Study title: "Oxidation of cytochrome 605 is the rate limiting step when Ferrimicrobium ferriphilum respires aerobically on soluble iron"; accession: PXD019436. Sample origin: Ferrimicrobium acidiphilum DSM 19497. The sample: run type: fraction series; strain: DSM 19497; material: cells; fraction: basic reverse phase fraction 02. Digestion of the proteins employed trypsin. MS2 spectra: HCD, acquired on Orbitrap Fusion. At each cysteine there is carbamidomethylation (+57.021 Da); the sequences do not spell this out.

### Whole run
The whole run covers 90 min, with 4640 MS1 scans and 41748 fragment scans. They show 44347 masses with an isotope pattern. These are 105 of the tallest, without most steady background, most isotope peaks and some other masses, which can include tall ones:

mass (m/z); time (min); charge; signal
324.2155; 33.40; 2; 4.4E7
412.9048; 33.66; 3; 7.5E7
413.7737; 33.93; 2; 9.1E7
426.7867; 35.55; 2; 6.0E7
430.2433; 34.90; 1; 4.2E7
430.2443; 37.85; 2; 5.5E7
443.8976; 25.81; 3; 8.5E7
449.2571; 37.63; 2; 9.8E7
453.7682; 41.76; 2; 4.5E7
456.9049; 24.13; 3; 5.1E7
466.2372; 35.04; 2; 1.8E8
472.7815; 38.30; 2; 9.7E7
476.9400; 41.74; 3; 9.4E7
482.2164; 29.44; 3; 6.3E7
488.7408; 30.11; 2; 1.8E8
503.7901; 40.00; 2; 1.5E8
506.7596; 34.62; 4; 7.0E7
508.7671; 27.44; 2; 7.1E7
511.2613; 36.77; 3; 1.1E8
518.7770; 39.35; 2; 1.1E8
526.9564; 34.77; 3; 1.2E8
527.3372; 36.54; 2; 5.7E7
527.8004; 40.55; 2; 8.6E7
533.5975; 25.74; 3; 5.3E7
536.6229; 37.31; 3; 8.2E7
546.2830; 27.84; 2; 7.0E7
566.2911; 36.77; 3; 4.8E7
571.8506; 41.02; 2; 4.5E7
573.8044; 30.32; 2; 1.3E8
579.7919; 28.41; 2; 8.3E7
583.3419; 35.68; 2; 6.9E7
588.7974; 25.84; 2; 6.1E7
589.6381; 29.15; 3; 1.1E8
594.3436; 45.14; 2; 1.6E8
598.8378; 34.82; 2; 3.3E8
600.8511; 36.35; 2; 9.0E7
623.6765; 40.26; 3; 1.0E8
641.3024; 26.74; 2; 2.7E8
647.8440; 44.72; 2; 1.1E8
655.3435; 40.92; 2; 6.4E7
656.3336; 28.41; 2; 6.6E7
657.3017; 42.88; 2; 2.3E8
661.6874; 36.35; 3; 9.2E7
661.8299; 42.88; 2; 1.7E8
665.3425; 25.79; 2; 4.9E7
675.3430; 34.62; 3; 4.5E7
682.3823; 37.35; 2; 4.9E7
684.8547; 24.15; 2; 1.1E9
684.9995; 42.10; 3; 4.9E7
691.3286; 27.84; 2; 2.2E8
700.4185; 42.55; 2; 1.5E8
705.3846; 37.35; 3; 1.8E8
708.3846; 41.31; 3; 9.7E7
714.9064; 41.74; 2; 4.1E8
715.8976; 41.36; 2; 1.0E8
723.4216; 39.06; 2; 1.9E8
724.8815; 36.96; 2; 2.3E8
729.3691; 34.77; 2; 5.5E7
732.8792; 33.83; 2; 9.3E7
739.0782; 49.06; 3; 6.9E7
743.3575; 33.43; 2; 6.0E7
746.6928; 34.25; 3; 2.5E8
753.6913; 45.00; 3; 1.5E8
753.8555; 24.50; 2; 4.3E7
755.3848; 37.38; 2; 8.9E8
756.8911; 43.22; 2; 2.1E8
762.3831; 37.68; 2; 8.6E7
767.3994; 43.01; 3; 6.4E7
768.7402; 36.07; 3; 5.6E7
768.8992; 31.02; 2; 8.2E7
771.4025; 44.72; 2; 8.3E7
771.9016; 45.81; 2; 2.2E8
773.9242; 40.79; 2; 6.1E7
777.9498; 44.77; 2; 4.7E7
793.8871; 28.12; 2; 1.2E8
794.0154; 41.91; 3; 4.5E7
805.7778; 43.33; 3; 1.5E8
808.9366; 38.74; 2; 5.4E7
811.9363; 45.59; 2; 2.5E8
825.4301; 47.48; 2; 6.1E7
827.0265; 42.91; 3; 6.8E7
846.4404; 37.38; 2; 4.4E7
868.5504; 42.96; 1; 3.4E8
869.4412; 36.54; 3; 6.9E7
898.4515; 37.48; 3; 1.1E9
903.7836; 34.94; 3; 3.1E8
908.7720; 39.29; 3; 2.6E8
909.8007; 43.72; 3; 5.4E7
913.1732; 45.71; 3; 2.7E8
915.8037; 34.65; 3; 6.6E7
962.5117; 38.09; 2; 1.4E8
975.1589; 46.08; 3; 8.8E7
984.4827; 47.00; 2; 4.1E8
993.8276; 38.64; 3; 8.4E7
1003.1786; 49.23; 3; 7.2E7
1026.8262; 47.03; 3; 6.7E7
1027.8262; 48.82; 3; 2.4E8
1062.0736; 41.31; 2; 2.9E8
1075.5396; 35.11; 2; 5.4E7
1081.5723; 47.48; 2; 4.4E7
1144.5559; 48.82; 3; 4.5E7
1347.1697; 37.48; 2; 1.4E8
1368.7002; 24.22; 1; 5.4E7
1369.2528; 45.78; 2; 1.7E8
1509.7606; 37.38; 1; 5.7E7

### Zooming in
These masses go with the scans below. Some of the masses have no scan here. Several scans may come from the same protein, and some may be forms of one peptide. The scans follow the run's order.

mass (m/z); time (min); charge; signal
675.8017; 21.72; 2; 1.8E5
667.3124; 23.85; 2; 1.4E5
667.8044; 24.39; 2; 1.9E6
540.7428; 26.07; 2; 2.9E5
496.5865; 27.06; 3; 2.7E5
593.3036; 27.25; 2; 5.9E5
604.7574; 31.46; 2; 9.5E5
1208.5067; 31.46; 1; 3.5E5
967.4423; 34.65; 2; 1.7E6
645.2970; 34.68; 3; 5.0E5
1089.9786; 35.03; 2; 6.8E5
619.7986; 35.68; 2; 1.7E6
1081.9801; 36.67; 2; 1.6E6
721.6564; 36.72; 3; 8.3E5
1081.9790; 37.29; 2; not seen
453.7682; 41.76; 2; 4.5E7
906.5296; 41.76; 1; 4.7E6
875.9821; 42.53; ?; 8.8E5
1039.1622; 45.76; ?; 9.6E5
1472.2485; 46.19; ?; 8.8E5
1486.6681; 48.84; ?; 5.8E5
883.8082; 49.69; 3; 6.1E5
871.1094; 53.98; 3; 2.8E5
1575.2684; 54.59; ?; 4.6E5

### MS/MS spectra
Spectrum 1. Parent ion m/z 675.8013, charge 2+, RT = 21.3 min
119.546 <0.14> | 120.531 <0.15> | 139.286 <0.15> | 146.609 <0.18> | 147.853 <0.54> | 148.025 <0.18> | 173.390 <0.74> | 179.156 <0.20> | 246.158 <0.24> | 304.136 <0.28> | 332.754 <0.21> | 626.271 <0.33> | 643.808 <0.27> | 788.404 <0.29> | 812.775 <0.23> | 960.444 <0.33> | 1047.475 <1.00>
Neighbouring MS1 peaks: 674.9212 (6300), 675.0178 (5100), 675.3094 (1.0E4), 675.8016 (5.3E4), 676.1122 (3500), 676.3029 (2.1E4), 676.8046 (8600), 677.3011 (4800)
Best match: VGM(+15.99)SGN(+0.98)EADQVAR [favoured, 80%]; or VGM(+15.99)SGNEADQ(+0.98)VAR [outside chance, 5%]
Too few site-determining ions to place the modification firmly.
From: Putative peptidase (FEAC_01050, A0A0D8FXW7)
Fragment assignments for the leading candidate: y(2) 246.16 | b(3) 304.14 | y(12)^2 626.27 | precursor-CH4SO^2 643.81 | y(9) 960.44 | y(10) 1047.48

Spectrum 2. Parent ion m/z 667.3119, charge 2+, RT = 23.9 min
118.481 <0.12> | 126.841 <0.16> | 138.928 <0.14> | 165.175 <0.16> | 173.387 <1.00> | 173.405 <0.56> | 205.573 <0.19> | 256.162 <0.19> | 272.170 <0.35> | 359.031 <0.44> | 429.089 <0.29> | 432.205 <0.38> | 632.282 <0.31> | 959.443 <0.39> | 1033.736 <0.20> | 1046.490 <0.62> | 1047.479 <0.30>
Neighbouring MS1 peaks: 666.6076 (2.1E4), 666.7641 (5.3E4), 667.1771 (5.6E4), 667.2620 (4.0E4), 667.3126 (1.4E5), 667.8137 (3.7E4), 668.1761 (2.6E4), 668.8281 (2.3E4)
Best match: VGMSGNEADQVAR [uncertain, 60%]; or something else [uncertain, 40%]
From: Putative peptidase (FEAC_01050, A0A0D8FXW7), if the peptide is right
Fragment assignments: y(9) 959.44 | y(10) 1046.49

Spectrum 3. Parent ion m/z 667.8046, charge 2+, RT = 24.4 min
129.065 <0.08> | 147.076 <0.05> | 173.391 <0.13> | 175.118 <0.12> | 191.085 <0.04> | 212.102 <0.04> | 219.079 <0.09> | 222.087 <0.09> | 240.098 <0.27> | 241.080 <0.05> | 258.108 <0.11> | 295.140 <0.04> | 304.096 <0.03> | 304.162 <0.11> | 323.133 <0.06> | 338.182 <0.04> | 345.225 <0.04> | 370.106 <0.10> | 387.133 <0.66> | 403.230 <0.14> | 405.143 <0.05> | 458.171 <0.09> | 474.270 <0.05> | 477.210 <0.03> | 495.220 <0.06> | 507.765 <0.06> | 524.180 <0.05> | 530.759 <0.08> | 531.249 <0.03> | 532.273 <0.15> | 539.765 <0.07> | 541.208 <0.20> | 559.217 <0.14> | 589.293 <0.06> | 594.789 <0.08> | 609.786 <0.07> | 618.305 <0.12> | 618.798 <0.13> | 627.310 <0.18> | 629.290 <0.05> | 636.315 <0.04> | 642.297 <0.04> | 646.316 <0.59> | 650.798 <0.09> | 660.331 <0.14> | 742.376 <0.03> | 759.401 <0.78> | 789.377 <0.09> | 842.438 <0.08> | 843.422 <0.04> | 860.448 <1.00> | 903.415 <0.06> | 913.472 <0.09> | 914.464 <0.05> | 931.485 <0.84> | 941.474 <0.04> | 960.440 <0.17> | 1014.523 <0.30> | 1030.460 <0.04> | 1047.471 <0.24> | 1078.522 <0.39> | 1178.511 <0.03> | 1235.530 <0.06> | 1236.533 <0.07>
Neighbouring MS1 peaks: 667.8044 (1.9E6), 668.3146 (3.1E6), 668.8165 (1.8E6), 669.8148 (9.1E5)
Best match: VGMSGNEADQ(+0.98)VAR [probable, 90%]
From: Putative peptidase (FEAC_01050, A0A0D8FXW7)
Fragment assignments: y(1) 175.12 | y(3) 345.23 | y(4) 474.27 | y(5) 589.29 | y(6) 660.33 | y(7) 789.38 | y(8) 903.42 | y(9) 960.44 | y(10) 1047.47 | y(11) 1178.51 | y(12) 1235.53 | y(12) iso1 1236.53

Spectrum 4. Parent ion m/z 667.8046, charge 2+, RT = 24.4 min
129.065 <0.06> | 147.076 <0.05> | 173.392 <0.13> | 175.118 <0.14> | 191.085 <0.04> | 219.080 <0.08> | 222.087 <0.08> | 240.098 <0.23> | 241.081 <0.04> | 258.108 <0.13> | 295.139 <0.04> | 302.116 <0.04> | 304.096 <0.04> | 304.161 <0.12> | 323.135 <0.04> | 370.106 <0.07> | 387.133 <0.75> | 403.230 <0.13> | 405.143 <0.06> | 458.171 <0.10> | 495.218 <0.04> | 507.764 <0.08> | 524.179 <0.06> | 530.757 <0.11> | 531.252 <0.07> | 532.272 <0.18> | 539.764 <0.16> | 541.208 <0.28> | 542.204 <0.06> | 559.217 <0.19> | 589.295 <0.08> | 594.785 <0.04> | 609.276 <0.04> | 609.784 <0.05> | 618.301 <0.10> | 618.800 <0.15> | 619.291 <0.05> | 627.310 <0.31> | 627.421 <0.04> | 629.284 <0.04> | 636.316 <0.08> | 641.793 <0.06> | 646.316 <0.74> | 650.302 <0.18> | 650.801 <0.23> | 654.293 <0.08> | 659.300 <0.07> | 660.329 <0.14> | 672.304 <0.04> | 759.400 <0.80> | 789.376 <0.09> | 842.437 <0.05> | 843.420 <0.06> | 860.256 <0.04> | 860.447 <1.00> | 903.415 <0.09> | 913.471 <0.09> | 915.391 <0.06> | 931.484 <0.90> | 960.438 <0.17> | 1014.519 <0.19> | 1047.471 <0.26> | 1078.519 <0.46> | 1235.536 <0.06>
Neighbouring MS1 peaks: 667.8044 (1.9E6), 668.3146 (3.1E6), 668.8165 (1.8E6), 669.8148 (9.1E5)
The same precursor as scan 3 and at about the same time. Shared peaks include that scan's y(1), y(5), y(6), y(7), y(8), y(9), y(10) and y(12).
Best match: VGMSGNEADQ(+0.98)VAR [probable, 85%]; or something else [outside chance, 15%]
From: Putative peptidase (FEAC_01050, A0A0D8FXW7)
Fragment assignments: y(1) 175.12 | y(5) 589.30 | precursor-NH3^2 659.30 | y(6) 660.33 | y(7) 789.38 | y(8) 903.42 | y(9) 960.44 | y(10) 1047.47 | y(12) 1235.54

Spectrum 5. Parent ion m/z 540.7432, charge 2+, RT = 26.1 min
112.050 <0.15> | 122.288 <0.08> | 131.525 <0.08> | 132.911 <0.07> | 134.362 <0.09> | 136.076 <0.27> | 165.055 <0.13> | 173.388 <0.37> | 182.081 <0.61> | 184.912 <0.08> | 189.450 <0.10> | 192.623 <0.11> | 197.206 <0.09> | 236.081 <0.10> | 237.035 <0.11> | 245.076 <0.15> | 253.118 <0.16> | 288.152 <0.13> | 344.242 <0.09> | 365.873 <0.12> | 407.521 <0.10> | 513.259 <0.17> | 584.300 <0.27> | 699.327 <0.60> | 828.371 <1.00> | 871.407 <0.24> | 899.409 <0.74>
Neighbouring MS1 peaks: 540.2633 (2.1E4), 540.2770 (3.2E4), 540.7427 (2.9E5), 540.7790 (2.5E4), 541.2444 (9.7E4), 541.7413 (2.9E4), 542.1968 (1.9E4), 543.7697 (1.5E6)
Best match: RMPGAADEAY [secure, 99%]
From: Transcription termination/antitermination protein NusA (nusA, A0A0D8FWS4)
Fragment assignments: imm(Y) 136.08 | y(1) 182.08 | internal DE 245.08 | y(2) 253.12 | b(2) 288.15 | b(5) 513.26 | b(6) 584.30 | b(7) 699.33 | b(8) 828.37 | a(9) 871.41 | b(9) 899.41

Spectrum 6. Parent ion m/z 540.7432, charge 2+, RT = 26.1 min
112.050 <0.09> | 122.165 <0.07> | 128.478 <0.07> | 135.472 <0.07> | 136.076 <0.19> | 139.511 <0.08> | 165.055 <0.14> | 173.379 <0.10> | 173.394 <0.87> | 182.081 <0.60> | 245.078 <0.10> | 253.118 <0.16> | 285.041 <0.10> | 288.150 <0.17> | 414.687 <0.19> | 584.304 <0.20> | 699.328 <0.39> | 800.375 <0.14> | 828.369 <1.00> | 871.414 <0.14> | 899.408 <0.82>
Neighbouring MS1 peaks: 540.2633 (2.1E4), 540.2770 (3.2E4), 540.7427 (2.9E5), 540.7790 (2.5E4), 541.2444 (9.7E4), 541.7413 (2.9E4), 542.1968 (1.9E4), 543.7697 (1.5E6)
Same precursor as scan 5 and at about the same time. Shared peaks include that scan's b(2), b(6), b(7), b(8), b(9), y(1) and y(2).
Best match: RMPGAADEAY [secure, 99%]
From: Transcription termination/antitermination protein NusA (nusA, A0A0D8FWS4)
Fragment assignments: imm(Y) 136.08 | y(1) 182.08 | internal DE 245.08 | y(2) 253.12 | b(2) 288.15 | b(8)^2 414.69 | b(6) 584.30 | b(7) 699.33 | a(8) 800.38 | b(8) 828.37 | a(9) 871.41 | b(9) 899.41

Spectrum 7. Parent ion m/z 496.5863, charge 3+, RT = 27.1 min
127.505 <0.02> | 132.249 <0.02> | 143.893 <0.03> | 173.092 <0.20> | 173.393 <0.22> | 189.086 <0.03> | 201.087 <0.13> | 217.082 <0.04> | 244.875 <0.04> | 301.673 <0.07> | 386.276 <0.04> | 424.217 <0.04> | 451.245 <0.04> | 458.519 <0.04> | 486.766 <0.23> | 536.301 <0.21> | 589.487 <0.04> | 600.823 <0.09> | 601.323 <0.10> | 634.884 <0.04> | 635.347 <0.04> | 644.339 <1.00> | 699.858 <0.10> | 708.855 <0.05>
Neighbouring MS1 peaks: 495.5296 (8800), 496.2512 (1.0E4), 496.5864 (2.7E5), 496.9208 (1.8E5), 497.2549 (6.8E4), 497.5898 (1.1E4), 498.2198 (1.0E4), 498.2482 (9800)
Best match: AESEVAALDREAAR [secure, 99%]
From: Transcription termination/antitermination protein NusA (nusA, A0A0D8FWS4)
Fragment assignments: a(2) 173.09 | internal ES-CO 189.09 | b(2) 201.09 | internal ES 217.08 | y(5)^2 301.67 | y(8)^2 451.25 | y(9)^2 486.77 | y(10)^2 536.30 | y(11)^2 600.82 | y(11)^2 iso1 601.32 | y(12)^2 644.34 | y(13)-H2O^2 699.86 | y(13)^2 708.86

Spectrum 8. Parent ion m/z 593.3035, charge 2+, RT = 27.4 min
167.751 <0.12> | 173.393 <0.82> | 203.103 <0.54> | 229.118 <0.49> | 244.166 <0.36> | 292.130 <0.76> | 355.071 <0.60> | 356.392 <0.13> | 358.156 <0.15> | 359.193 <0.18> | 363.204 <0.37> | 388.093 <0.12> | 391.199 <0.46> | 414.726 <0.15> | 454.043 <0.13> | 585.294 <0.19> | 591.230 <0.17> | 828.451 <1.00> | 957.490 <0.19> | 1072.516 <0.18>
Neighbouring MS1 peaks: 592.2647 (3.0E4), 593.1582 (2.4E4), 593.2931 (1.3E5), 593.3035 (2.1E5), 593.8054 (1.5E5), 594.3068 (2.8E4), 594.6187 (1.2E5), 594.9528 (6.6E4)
Best match: LDEPTTGLDPK [secure, 99%]
From: Daunorubicin/doxorubicin resistance ATP-binding protein DrrA (drrA1, A0A0D8FWB1)
Fragment assignments: b(2) 229.12 | y(2) 244.17 | y(3) 359.19 | y(8)^2 414.73 | y(8) 828.45 | y(9) 957.49 | y(10) 1072.52

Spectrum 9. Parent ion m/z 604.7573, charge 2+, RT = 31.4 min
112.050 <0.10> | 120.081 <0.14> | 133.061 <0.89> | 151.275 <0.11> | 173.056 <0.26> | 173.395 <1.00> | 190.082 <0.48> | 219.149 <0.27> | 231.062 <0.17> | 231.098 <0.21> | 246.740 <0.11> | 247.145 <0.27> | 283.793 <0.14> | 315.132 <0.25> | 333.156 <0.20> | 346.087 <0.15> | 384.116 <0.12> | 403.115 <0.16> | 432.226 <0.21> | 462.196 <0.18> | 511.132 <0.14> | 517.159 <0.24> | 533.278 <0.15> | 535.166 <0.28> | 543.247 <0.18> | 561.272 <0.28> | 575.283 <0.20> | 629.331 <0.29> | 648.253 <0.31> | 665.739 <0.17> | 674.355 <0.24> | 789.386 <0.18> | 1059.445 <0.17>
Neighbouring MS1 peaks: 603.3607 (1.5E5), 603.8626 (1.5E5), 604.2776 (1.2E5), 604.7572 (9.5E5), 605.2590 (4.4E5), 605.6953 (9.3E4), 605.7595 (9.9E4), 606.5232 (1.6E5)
Best match: VFGQELDDDGN [secure, 99%]
From: Transcription termination/antitermination protein NusA (nusA, A0A0D8FWS4)
Fragment assignments: imm(F) 120.08 | y(1) 133.06 | y(2)-NH3 173.06 | y(2) 190.08 | a(2) 219.15 | internal DD 231.06 | b(2) 247.15 | internal GQE 315.13 | internal FGQ 333.16 | internal DDD 346.09 | y(4)-NH3 403.12 | b(4) 432.23 | y(5)-H2O 517.16 | a(5) 533.28 | y(5) 535.17 | b(5)-H2O 543.25 | b(5) 561.27 | y(6) 648.25 | b(6) 674.36 | b(7) 789.39 | b(10)-NH3 1059.45

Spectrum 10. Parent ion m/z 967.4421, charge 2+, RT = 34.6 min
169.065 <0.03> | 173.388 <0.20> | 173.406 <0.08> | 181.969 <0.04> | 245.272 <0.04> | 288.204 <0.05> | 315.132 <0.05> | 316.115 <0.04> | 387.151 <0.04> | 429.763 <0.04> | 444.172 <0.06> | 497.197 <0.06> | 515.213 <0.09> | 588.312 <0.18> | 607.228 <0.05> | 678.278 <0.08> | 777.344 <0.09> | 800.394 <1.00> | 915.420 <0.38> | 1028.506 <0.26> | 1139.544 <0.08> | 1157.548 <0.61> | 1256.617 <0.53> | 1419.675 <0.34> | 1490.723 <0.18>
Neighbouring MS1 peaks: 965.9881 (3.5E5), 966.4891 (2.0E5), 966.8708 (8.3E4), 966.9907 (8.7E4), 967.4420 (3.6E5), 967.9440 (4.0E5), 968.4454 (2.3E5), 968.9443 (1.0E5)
Best match: GAADEAYVEIDPDNGEIR [secure, 99%]
From: Transcription termination/antitermination protein NusA (nusA, A0A0D8FWS4)
Fragment assignments: y(2) 288.20 | b(4) 315.13 | internal ADE 316.12 | internal AADE 387.15 | b(5) 444.17 | b(6)-H2O 497.20 | b(6) 515.21 | y(5) 588.31 | b(7) 678.28 | b(8) 777.34 | y(7) 800.39 | y(8) 915.42 | y(9) 1028.51 | y(10)-H2O 1139.54 | y(10) 1157.55 | y(11) 1256.62 | y(12) 1419.68 | y(13) 1490.72

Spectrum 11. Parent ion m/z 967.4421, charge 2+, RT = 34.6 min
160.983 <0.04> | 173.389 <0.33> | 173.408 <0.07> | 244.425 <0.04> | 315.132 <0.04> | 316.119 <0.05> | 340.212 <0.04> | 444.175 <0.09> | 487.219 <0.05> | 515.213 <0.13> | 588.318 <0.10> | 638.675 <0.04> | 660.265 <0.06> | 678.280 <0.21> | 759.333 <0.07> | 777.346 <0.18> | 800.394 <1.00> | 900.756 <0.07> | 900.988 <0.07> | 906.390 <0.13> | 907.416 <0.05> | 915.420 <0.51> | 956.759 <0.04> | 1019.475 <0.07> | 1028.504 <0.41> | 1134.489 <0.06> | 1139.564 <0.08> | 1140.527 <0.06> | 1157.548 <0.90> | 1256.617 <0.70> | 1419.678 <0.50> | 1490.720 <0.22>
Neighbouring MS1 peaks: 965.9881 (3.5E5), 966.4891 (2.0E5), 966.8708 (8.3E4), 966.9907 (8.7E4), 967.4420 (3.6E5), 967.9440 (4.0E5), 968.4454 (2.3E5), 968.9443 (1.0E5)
Same precursor as scan 10 and at about the same time. The peaks in common include scan 10's y(5), y(7), y(8), y(9), y(10), y(11), y(12) and y(13).
Best match: GAADEAYVEIDPDNGEIR [secure, 99%]
From: Transcription termination/antitermination protein NusA (nusA, A0A0D8FWS4)
Fragment assignments: b(4) 315.13 | internal ADE 316.12 | b(5) 444.18 | a(6) 487.22 | b(6) 515.21 | y(5) 588.32 | b(7)-H2O 660.27 | b(7) 678.28 | b(8)-H2O 759.33 | b(8) 777.35 | y(7) 800.39 | b(9) 906.39 | y(8) 915.42 | b(10) 1019.48 | y(9) 1028.50 | b(11) 1134.49 | y(10)-NH3 1140.53 | y(10) 1157.55 | y(11) 1256.62 | y(12) 1419.68 | y(13) 1490.72

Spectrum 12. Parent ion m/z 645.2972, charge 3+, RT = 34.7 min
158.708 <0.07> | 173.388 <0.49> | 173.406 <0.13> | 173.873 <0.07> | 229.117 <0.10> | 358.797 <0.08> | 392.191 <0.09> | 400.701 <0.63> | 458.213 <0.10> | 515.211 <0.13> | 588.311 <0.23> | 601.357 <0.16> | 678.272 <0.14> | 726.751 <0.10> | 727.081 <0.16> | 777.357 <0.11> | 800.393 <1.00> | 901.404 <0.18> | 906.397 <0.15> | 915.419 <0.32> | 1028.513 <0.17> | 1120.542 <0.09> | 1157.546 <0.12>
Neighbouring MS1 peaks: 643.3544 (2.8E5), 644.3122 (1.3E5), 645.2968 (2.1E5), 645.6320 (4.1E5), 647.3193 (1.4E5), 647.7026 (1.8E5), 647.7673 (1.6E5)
Same neutral mass as scan 10, in a different charge state and at about the same time. The peaks in common include scan 10's b(6), b(7), y(5), y(7), y(8) and y(10).
Best match: GAADEAYVEIDPDNGEIR [probable, 90%]
From: Transcription termination/antitermination protein NusA (nusA, A0A0D8FWS4)
Fragment assignments: internal VE 229.12 | y(7)^2 400.70 | y(8)^2 458.21 | b(6) 515.21 | y(5) 588.31 | b(7) 678.27 | y(7) 800.39 | y(8) 915.42 | y(10) 1157.55

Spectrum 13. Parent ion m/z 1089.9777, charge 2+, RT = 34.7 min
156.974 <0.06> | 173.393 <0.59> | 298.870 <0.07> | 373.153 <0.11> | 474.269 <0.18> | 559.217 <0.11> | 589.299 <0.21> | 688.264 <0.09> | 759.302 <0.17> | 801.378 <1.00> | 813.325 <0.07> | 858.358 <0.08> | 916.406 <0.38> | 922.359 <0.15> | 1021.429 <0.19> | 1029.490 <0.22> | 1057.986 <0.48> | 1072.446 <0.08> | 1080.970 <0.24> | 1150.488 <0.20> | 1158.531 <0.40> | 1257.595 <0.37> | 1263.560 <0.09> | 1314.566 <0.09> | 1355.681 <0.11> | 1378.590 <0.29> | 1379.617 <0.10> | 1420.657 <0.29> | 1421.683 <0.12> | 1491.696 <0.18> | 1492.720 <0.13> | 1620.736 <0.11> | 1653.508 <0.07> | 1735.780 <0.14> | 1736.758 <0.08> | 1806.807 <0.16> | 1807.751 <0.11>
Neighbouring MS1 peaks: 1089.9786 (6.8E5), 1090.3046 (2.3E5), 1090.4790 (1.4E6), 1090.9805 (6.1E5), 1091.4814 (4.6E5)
Best match: M(+15.99)PGAADEAYVEIDPDN(+0.98)GEIR [favoured, 65%]; or MP(+15.99)GAADEAYVEIDPDN(+0.98)GEIR [outside chance, 35%]
Too few site-determining ions to place the modification firmly.
From: Transcription termination/antitermination protein NusA (nusA, A0A0D8FWS4)
Fragment assignments for the leading candidate: b(4) 373.15 | y(4) 474.27 | b(6) 559.22 | y(5) 589.30 | b(7) 688.26 | b(8) 759.30 | y(7) 801.38 | y(8) 916.41 | b(9) 922.36 | b(10) 1021.43 | y(9) 1029.49 | precursor-CH4SO^2 1057.99 | precursor-H2O^2 1080.97 | b(11) 1150.49 | y(10) 1158.53 | y(11) 1257.60 | b(12) 1263.56 | b(13) 1378.59 | y(12) 1420.66 | y(13) 1491.70 | y(14) 1620.74 | y(15) 1735.78 | y(16) 1806.81

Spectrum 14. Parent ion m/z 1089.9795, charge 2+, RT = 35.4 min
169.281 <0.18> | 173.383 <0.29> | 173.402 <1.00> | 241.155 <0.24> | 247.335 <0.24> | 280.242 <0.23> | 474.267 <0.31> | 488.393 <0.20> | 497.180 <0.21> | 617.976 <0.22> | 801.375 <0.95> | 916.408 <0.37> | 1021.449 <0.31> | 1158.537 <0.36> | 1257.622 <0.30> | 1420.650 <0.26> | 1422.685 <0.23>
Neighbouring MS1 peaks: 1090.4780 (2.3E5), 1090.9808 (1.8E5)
Best match: M(+15.99)PGAADEAYVEIDPDN(+0.98)GEIR [uncertain, 45%]; or MP(+15.99)GAADEAYVEIDPDN(+0.98)GEIR [uncertain, 45%]
Too few site-determining ions to place the modification firmly.
From: Transcription termination/antitermination protein NusA (nusA, A0A0D8FWS4)
Fragment assignments for the leading candidate: y(4) 474.27 | y(7) 801.38 | y(8) 916.41 | b(10) 1021.45 | y(10) 1158.54 | y(12) 1420.65

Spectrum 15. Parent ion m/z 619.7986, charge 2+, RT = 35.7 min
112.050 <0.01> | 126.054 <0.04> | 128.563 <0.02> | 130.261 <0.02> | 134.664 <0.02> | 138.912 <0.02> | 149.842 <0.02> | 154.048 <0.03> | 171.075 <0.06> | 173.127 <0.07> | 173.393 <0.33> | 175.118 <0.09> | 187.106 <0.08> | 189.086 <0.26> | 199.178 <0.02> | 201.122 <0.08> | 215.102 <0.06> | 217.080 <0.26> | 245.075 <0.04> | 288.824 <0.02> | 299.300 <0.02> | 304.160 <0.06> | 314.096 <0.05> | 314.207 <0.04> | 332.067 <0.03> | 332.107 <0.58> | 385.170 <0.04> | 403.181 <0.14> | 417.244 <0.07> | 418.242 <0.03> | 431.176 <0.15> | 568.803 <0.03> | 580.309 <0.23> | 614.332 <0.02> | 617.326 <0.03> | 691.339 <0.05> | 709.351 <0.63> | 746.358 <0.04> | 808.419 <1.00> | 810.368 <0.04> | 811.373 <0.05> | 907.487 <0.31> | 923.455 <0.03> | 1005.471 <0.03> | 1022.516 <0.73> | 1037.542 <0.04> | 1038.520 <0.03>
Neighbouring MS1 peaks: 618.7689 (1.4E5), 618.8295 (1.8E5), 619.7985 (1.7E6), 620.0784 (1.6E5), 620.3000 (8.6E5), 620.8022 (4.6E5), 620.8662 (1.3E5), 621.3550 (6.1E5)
Best match: SEDVVEYLER [secure, 99%]
From: Transcription termination/antitermination protein NusA (nusA, A0A0D8FWS4)
Fragment assignments: y(1) 175.12 | internal DV-CO 187.11 | a(2) 189.09 | internal DV 215.10 | b(2) 217.08 | internal ED 245.08 | y(2) 304.16 | b(3)-H2O 314.10 | b(3) 332.11 | a(4) 403.18 | y(3) 417.24 | b(4) 431.18 | y(4) 580.31 | y(5)-H2O 691.34 | y(5) 709.35 | y(6) 808.42 | y(7) 907.49 | y(8)-NH3 1005.47 | y(8) 1022.52

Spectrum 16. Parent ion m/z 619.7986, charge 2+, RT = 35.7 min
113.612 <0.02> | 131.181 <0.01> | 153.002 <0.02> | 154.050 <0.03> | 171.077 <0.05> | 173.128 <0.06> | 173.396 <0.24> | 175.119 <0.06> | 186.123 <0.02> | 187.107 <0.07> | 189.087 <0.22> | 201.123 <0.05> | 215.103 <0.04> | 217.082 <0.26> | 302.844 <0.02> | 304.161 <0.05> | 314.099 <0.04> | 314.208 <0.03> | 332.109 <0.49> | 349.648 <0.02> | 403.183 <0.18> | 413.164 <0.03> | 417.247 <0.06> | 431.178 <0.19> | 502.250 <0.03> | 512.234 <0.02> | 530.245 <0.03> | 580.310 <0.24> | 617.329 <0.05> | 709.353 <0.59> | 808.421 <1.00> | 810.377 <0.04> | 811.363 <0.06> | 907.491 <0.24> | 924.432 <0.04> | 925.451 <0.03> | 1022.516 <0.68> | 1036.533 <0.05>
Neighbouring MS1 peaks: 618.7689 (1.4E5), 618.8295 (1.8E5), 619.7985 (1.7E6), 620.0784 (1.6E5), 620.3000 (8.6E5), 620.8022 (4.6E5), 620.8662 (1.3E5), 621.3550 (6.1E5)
Same precursor as scan 15 and at about the same time. Shared peaks include that scan's y(1), y(2), y(3), y(4), y(5), y(6), y(7) and y(8).
Best match: SEDVVEYLER [secure, 99%]
From: Transcription termination/antitermination protein NusA (nusA, A0A0D8FWS4)
Fragment assignments: y(1) 175.12 | internal DV-CO 187.11 | a(2) 189.09 | internal DV 215.10 | b(2) 217.08 | y(2) 304.16 | b(3)-H2O 314.10 | b(3) 332.11 | a(4) 403.18 | b(4)-H2O 413.16 | y(3) 417.25 | b(4) 431.18 | a(5) 502.25 | b(5)-H2O 512.23 | b(5) 530.25 | y(4) 580.31 | y(5) 709.35 | y(6) 808.42 | y(7) 907.49 | y(8) 1022.52

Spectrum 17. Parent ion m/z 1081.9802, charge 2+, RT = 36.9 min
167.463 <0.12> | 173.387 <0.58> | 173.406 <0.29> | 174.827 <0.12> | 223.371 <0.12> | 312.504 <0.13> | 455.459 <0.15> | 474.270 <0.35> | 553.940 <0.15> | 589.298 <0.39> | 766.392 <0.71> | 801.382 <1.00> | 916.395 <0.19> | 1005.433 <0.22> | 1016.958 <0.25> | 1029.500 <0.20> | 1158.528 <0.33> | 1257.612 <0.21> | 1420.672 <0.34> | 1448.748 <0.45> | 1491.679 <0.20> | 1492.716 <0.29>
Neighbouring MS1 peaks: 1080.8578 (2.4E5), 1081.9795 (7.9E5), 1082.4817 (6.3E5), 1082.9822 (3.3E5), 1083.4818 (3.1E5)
Best match: MPGAADEAYVEIDPDN(+0.98)GEIR [probable, 90%]
From: Transcription termination/antitermination protein NusA (nusA, A0A0D8FWS4)
Fragment assignments: y(4) 474.27 | y(5) 589.30 | y(7) 801.38 | y(8) 916.40 | b(10) 1005.43 | y(9) 1029.50 | y(10) 1158.53 | y(11) 1257.61 | y(12) 1420.67 | y(13) 1491.68

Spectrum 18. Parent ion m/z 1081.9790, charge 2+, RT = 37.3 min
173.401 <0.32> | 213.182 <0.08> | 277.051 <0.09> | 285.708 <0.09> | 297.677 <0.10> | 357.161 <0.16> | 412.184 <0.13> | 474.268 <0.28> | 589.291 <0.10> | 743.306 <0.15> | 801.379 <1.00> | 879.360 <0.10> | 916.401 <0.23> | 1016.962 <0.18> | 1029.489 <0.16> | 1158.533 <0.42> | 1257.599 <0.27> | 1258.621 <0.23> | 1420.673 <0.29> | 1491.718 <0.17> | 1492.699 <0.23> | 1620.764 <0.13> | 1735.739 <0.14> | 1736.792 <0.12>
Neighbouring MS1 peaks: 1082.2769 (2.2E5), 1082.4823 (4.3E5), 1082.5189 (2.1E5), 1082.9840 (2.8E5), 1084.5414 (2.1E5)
The same precursor as scan 17 and at about the same time. The peaks in common include scan 17's y(4), y(5), y(7), y(8), y(9), y(10), y(11) and y(12).
Best match: MPGAADEAYVEIDPDN(+0.98)GEIR [secure, 99%]
From: Transcription termination/antitermination protein NusA (nusA, A0A0D8FWS4)
Fragment assignments: b(4) 357.16 | internal PGAAD 412.18 | y(4) 474.27 | y(5) 589.29 | b(8) 743.31 | y(7) 801.38 | y(8) 916.40 | y(9) 1029.49 | y(10) 1158.53 | y(11) 1257.60 | y(12) 1420.67 | y(13) 1491.72 | y(14) 1620.76

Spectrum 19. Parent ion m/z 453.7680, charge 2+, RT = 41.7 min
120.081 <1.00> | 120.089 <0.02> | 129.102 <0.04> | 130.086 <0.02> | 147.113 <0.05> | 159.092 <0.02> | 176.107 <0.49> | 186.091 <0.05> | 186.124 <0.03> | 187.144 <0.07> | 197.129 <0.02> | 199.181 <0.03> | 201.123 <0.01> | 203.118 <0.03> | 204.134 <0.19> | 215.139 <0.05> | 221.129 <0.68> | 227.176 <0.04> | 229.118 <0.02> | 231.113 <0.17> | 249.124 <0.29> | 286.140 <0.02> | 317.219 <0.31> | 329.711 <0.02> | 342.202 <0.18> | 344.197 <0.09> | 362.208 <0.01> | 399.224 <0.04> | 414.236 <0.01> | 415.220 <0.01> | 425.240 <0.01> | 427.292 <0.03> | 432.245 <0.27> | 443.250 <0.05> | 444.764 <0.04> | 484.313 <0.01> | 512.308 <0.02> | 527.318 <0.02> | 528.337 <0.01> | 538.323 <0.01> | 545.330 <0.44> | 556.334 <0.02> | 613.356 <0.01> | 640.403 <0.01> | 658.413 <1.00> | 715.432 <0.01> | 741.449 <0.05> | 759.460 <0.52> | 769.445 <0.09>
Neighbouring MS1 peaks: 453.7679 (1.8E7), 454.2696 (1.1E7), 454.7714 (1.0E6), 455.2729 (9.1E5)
Best match: FTLLDLGK [secure, 99%]
From: Transcription termination/antitermination protein NusA (nusA, A0A0D8FWS4)
Fragment assignments: imm(F) 120.08 | y(1)-H2O 129.10 | y(1)-NH3 130.09 | y(1) 147.11 | y(2)-H2O 186.12 | internal TL-CO 187.14 | internal TL-H2O 197.13 | internal LL-CO 199.18 | internal LD-CO 201.12 | y(2) 204.13 | internal TL 215.14 | a(2) 221.13 | internal LL 227.18 | internal LD 229.12 | b(2)-H2O 231.11 | b(2) 249.12 | internal DLG 286.14 | y(3) 317.22 | y(6)^2 329.71 | internal LLD 342.20 | b(3)-H2O 344.20 | b(3) 362.21 | internal LDLG 399.22 | y(4)-H2O 414.24 | y(4)-NH3 415.22 | y(4) 432.25 | internal TLLD 443.25 | precursor-H2O^2 444.76 | y(5)-H2O 527.32 | y(5) 545.33 | y(6)-H2O 640.40 | y(6) 658.41 | y(7)-H2O 741.45 | y(7) 759.46

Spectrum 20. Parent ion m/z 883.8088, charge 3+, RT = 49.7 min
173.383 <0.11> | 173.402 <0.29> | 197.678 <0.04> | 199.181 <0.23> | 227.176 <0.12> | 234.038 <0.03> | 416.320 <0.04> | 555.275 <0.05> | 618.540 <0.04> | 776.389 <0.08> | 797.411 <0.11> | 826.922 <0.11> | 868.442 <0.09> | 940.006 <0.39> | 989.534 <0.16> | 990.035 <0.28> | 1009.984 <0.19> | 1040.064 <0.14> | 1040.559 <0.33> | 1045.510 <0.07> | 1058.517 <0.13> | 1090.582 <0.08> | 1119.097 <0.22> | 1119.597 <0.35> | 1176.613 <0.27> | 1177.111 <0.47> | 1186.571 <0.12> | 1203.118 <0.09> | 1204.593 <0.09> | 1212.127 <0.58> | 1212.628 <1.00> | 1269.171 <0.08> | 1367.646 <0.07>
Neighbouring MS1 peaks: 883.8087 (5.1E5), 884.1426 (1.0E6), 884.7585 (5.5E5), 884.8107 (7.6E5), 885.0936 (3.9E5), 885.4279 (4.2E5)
Best match: LLADGTTVLLTTQYLEEADRLASR [probable, 90%]
From: Daunorubicin/doxorubicin resistance ATP-binding protein DrrA (drrA1, A0A0D8FWB1)
Fragment assignments: a(2) 199.18 | b(2) 227.18 | y(13)^2 776.39 | y(14)^2 826.92 | y(16)^2 940.01 | y(17)^2 989.53 | y(17)^2 iso1 990.04 | y(18)^2 1040.06 | y(18)^2 iso1 1040.56 | y(19)^2 1090.58 | y(20)^2 1119.10 | y(20)^2 iso1 1119.60 | y(21)^2 1176.61 | y(21)^2 iso1 1177.11 | y(22)-H2O^2 1203.12 | y(22)^2 1212.13 | y(22)^2 iso1 1212.63

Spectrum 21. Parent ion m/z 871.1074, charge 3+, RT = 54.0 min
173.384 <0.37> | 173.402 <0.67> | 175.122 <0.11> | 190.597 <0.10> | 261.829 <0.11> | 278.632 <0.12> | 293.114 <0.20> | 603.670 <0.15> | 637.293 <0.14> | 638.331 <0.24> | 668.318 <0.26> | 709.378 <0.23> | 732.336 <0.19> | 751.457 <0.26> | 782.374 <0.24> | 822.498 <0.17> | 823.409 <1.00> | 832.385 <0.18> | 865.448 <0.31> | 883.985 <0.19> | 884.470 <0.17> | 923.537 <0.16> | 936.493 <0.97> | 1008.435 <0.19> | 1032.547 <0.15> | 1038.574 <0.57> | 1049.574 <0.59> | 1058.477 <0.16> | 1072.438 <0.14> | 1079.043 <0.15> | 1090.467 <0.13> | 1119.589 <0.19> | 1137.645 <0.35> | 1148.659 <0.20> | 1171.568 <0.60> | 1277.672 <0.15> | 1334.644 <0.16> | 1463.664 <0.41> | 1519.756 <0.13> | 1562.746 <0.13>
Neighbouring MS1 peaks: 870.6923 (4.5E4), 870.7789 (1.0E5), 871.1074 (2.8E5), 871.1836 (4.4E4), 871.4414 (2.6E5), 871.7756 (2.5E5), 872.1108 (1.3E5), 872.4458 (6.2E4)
Best match: VVGEAPEGFDGLYEVLLNAQTYAR [probable, 90%]
From: Putative peptidase (FEAC_01050, A0A0D8FXW7)
Fragment assignments: y(1) 175.12 | internal YE 293.11 | y(5) 638.33 | y(7) 823.41 | y(8) 936.49 | y(9)-NH3 1032.55 | y(9) 1049.57 | b(11) 1058.48 | y(10) 1148.66 | b(12) 1171.57 | y(11) 1277.67 | b(13) 1334.64 | b(14) 1463.66 | b(15) 1562.75

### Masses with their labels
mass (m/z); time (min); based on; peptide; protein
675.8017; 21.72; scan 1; VGM(+15.99)SGN(+0.98)EADQVAR (site uncertain); Putative peptidase (A0A0D8FXW7)
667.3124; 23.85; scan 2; VGMSGNEADQVAR (uncertain); Putative peptidase (A0A0D8FXW7), if the peptide is right
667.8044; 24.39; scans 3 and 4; VGMSGNEADQ(+0.98)VAR; Putative peptidase (A0A0D8FXW7)
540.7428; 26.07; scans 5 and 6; RMPGAADEAY; nusA
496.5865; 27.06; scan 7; AESEVAALDREAAR; nusA
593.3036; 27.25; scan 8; LDEPTTGLDPK; drrA1
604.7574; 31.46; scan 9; VFGQELDDDGN; nusA
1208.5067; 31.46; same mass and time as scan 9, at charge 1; VFGQELDDDGN; nusA
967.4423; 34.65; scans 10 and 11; GAADEAYVEIDPDNGEIR; nusA
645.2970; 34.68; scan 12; GAADEAYVEIDPDNGEIR; nusA
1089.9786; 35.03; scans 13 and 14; M(+15.99)PGAADEAYVEIDPDN(+0.98)GEIR (site uncertain); nusA
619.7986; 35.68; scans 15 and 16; SEDVVEYLER; nusA
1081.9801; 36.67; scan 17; MPGAADEAYVEIDPDN(+0.98)GEIR; nusA
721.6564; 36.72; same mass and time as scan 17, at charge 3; MPGAADEAYVEIDPDN(+0.98)GEIR; nusA
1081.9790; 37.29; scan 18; MPGAADEAYVEIDPDN(+0.98)GEIR; nusA
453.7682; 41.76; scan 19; FTLLDLGK; nusA
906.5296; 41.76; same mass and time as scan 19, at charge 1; FTLLDLGK; nusA
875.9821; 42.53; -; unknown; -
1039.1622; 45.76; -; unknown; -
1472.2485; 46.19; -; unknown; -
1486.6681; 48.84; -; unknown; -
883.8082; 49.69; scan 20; LLADGTTVLLTTQYLEEADRLASR; drrA1
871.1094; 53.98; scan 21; VVGEAPEGFDGLYEVLLNAQTYAR; Putative peptidase (A0A0D8FXW7)
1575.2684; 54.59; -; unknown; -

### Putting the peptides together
- Scans 1, 3, 4 and 21: 2 peptides of Putative peptidase (FEAC_01050, A0A0D8FXW7). These scans cover residues 250-273 and 278-290 of its 374 residues. Scan 2 may belong here too.
- Scans 5, 6, 7, 9, 10, 11, 12, 13, 14, 15, 16, 17, 18 and 19: 7 peptides of Transcription termination/antitermination protein NusA (nusA, A0A0D8FWS4). These scans cover residues 40-71, 130-137, 257-266 and 320-333 of its 387 residues.
- Scans 8 and 20: 2 peptides of Daunorubicin/doxorubicin resistance ATP-binding protein DrrA (drrA1, A0A0D8FWB1). These scans cover residues 160-170 and 182-205 of its 318 residues.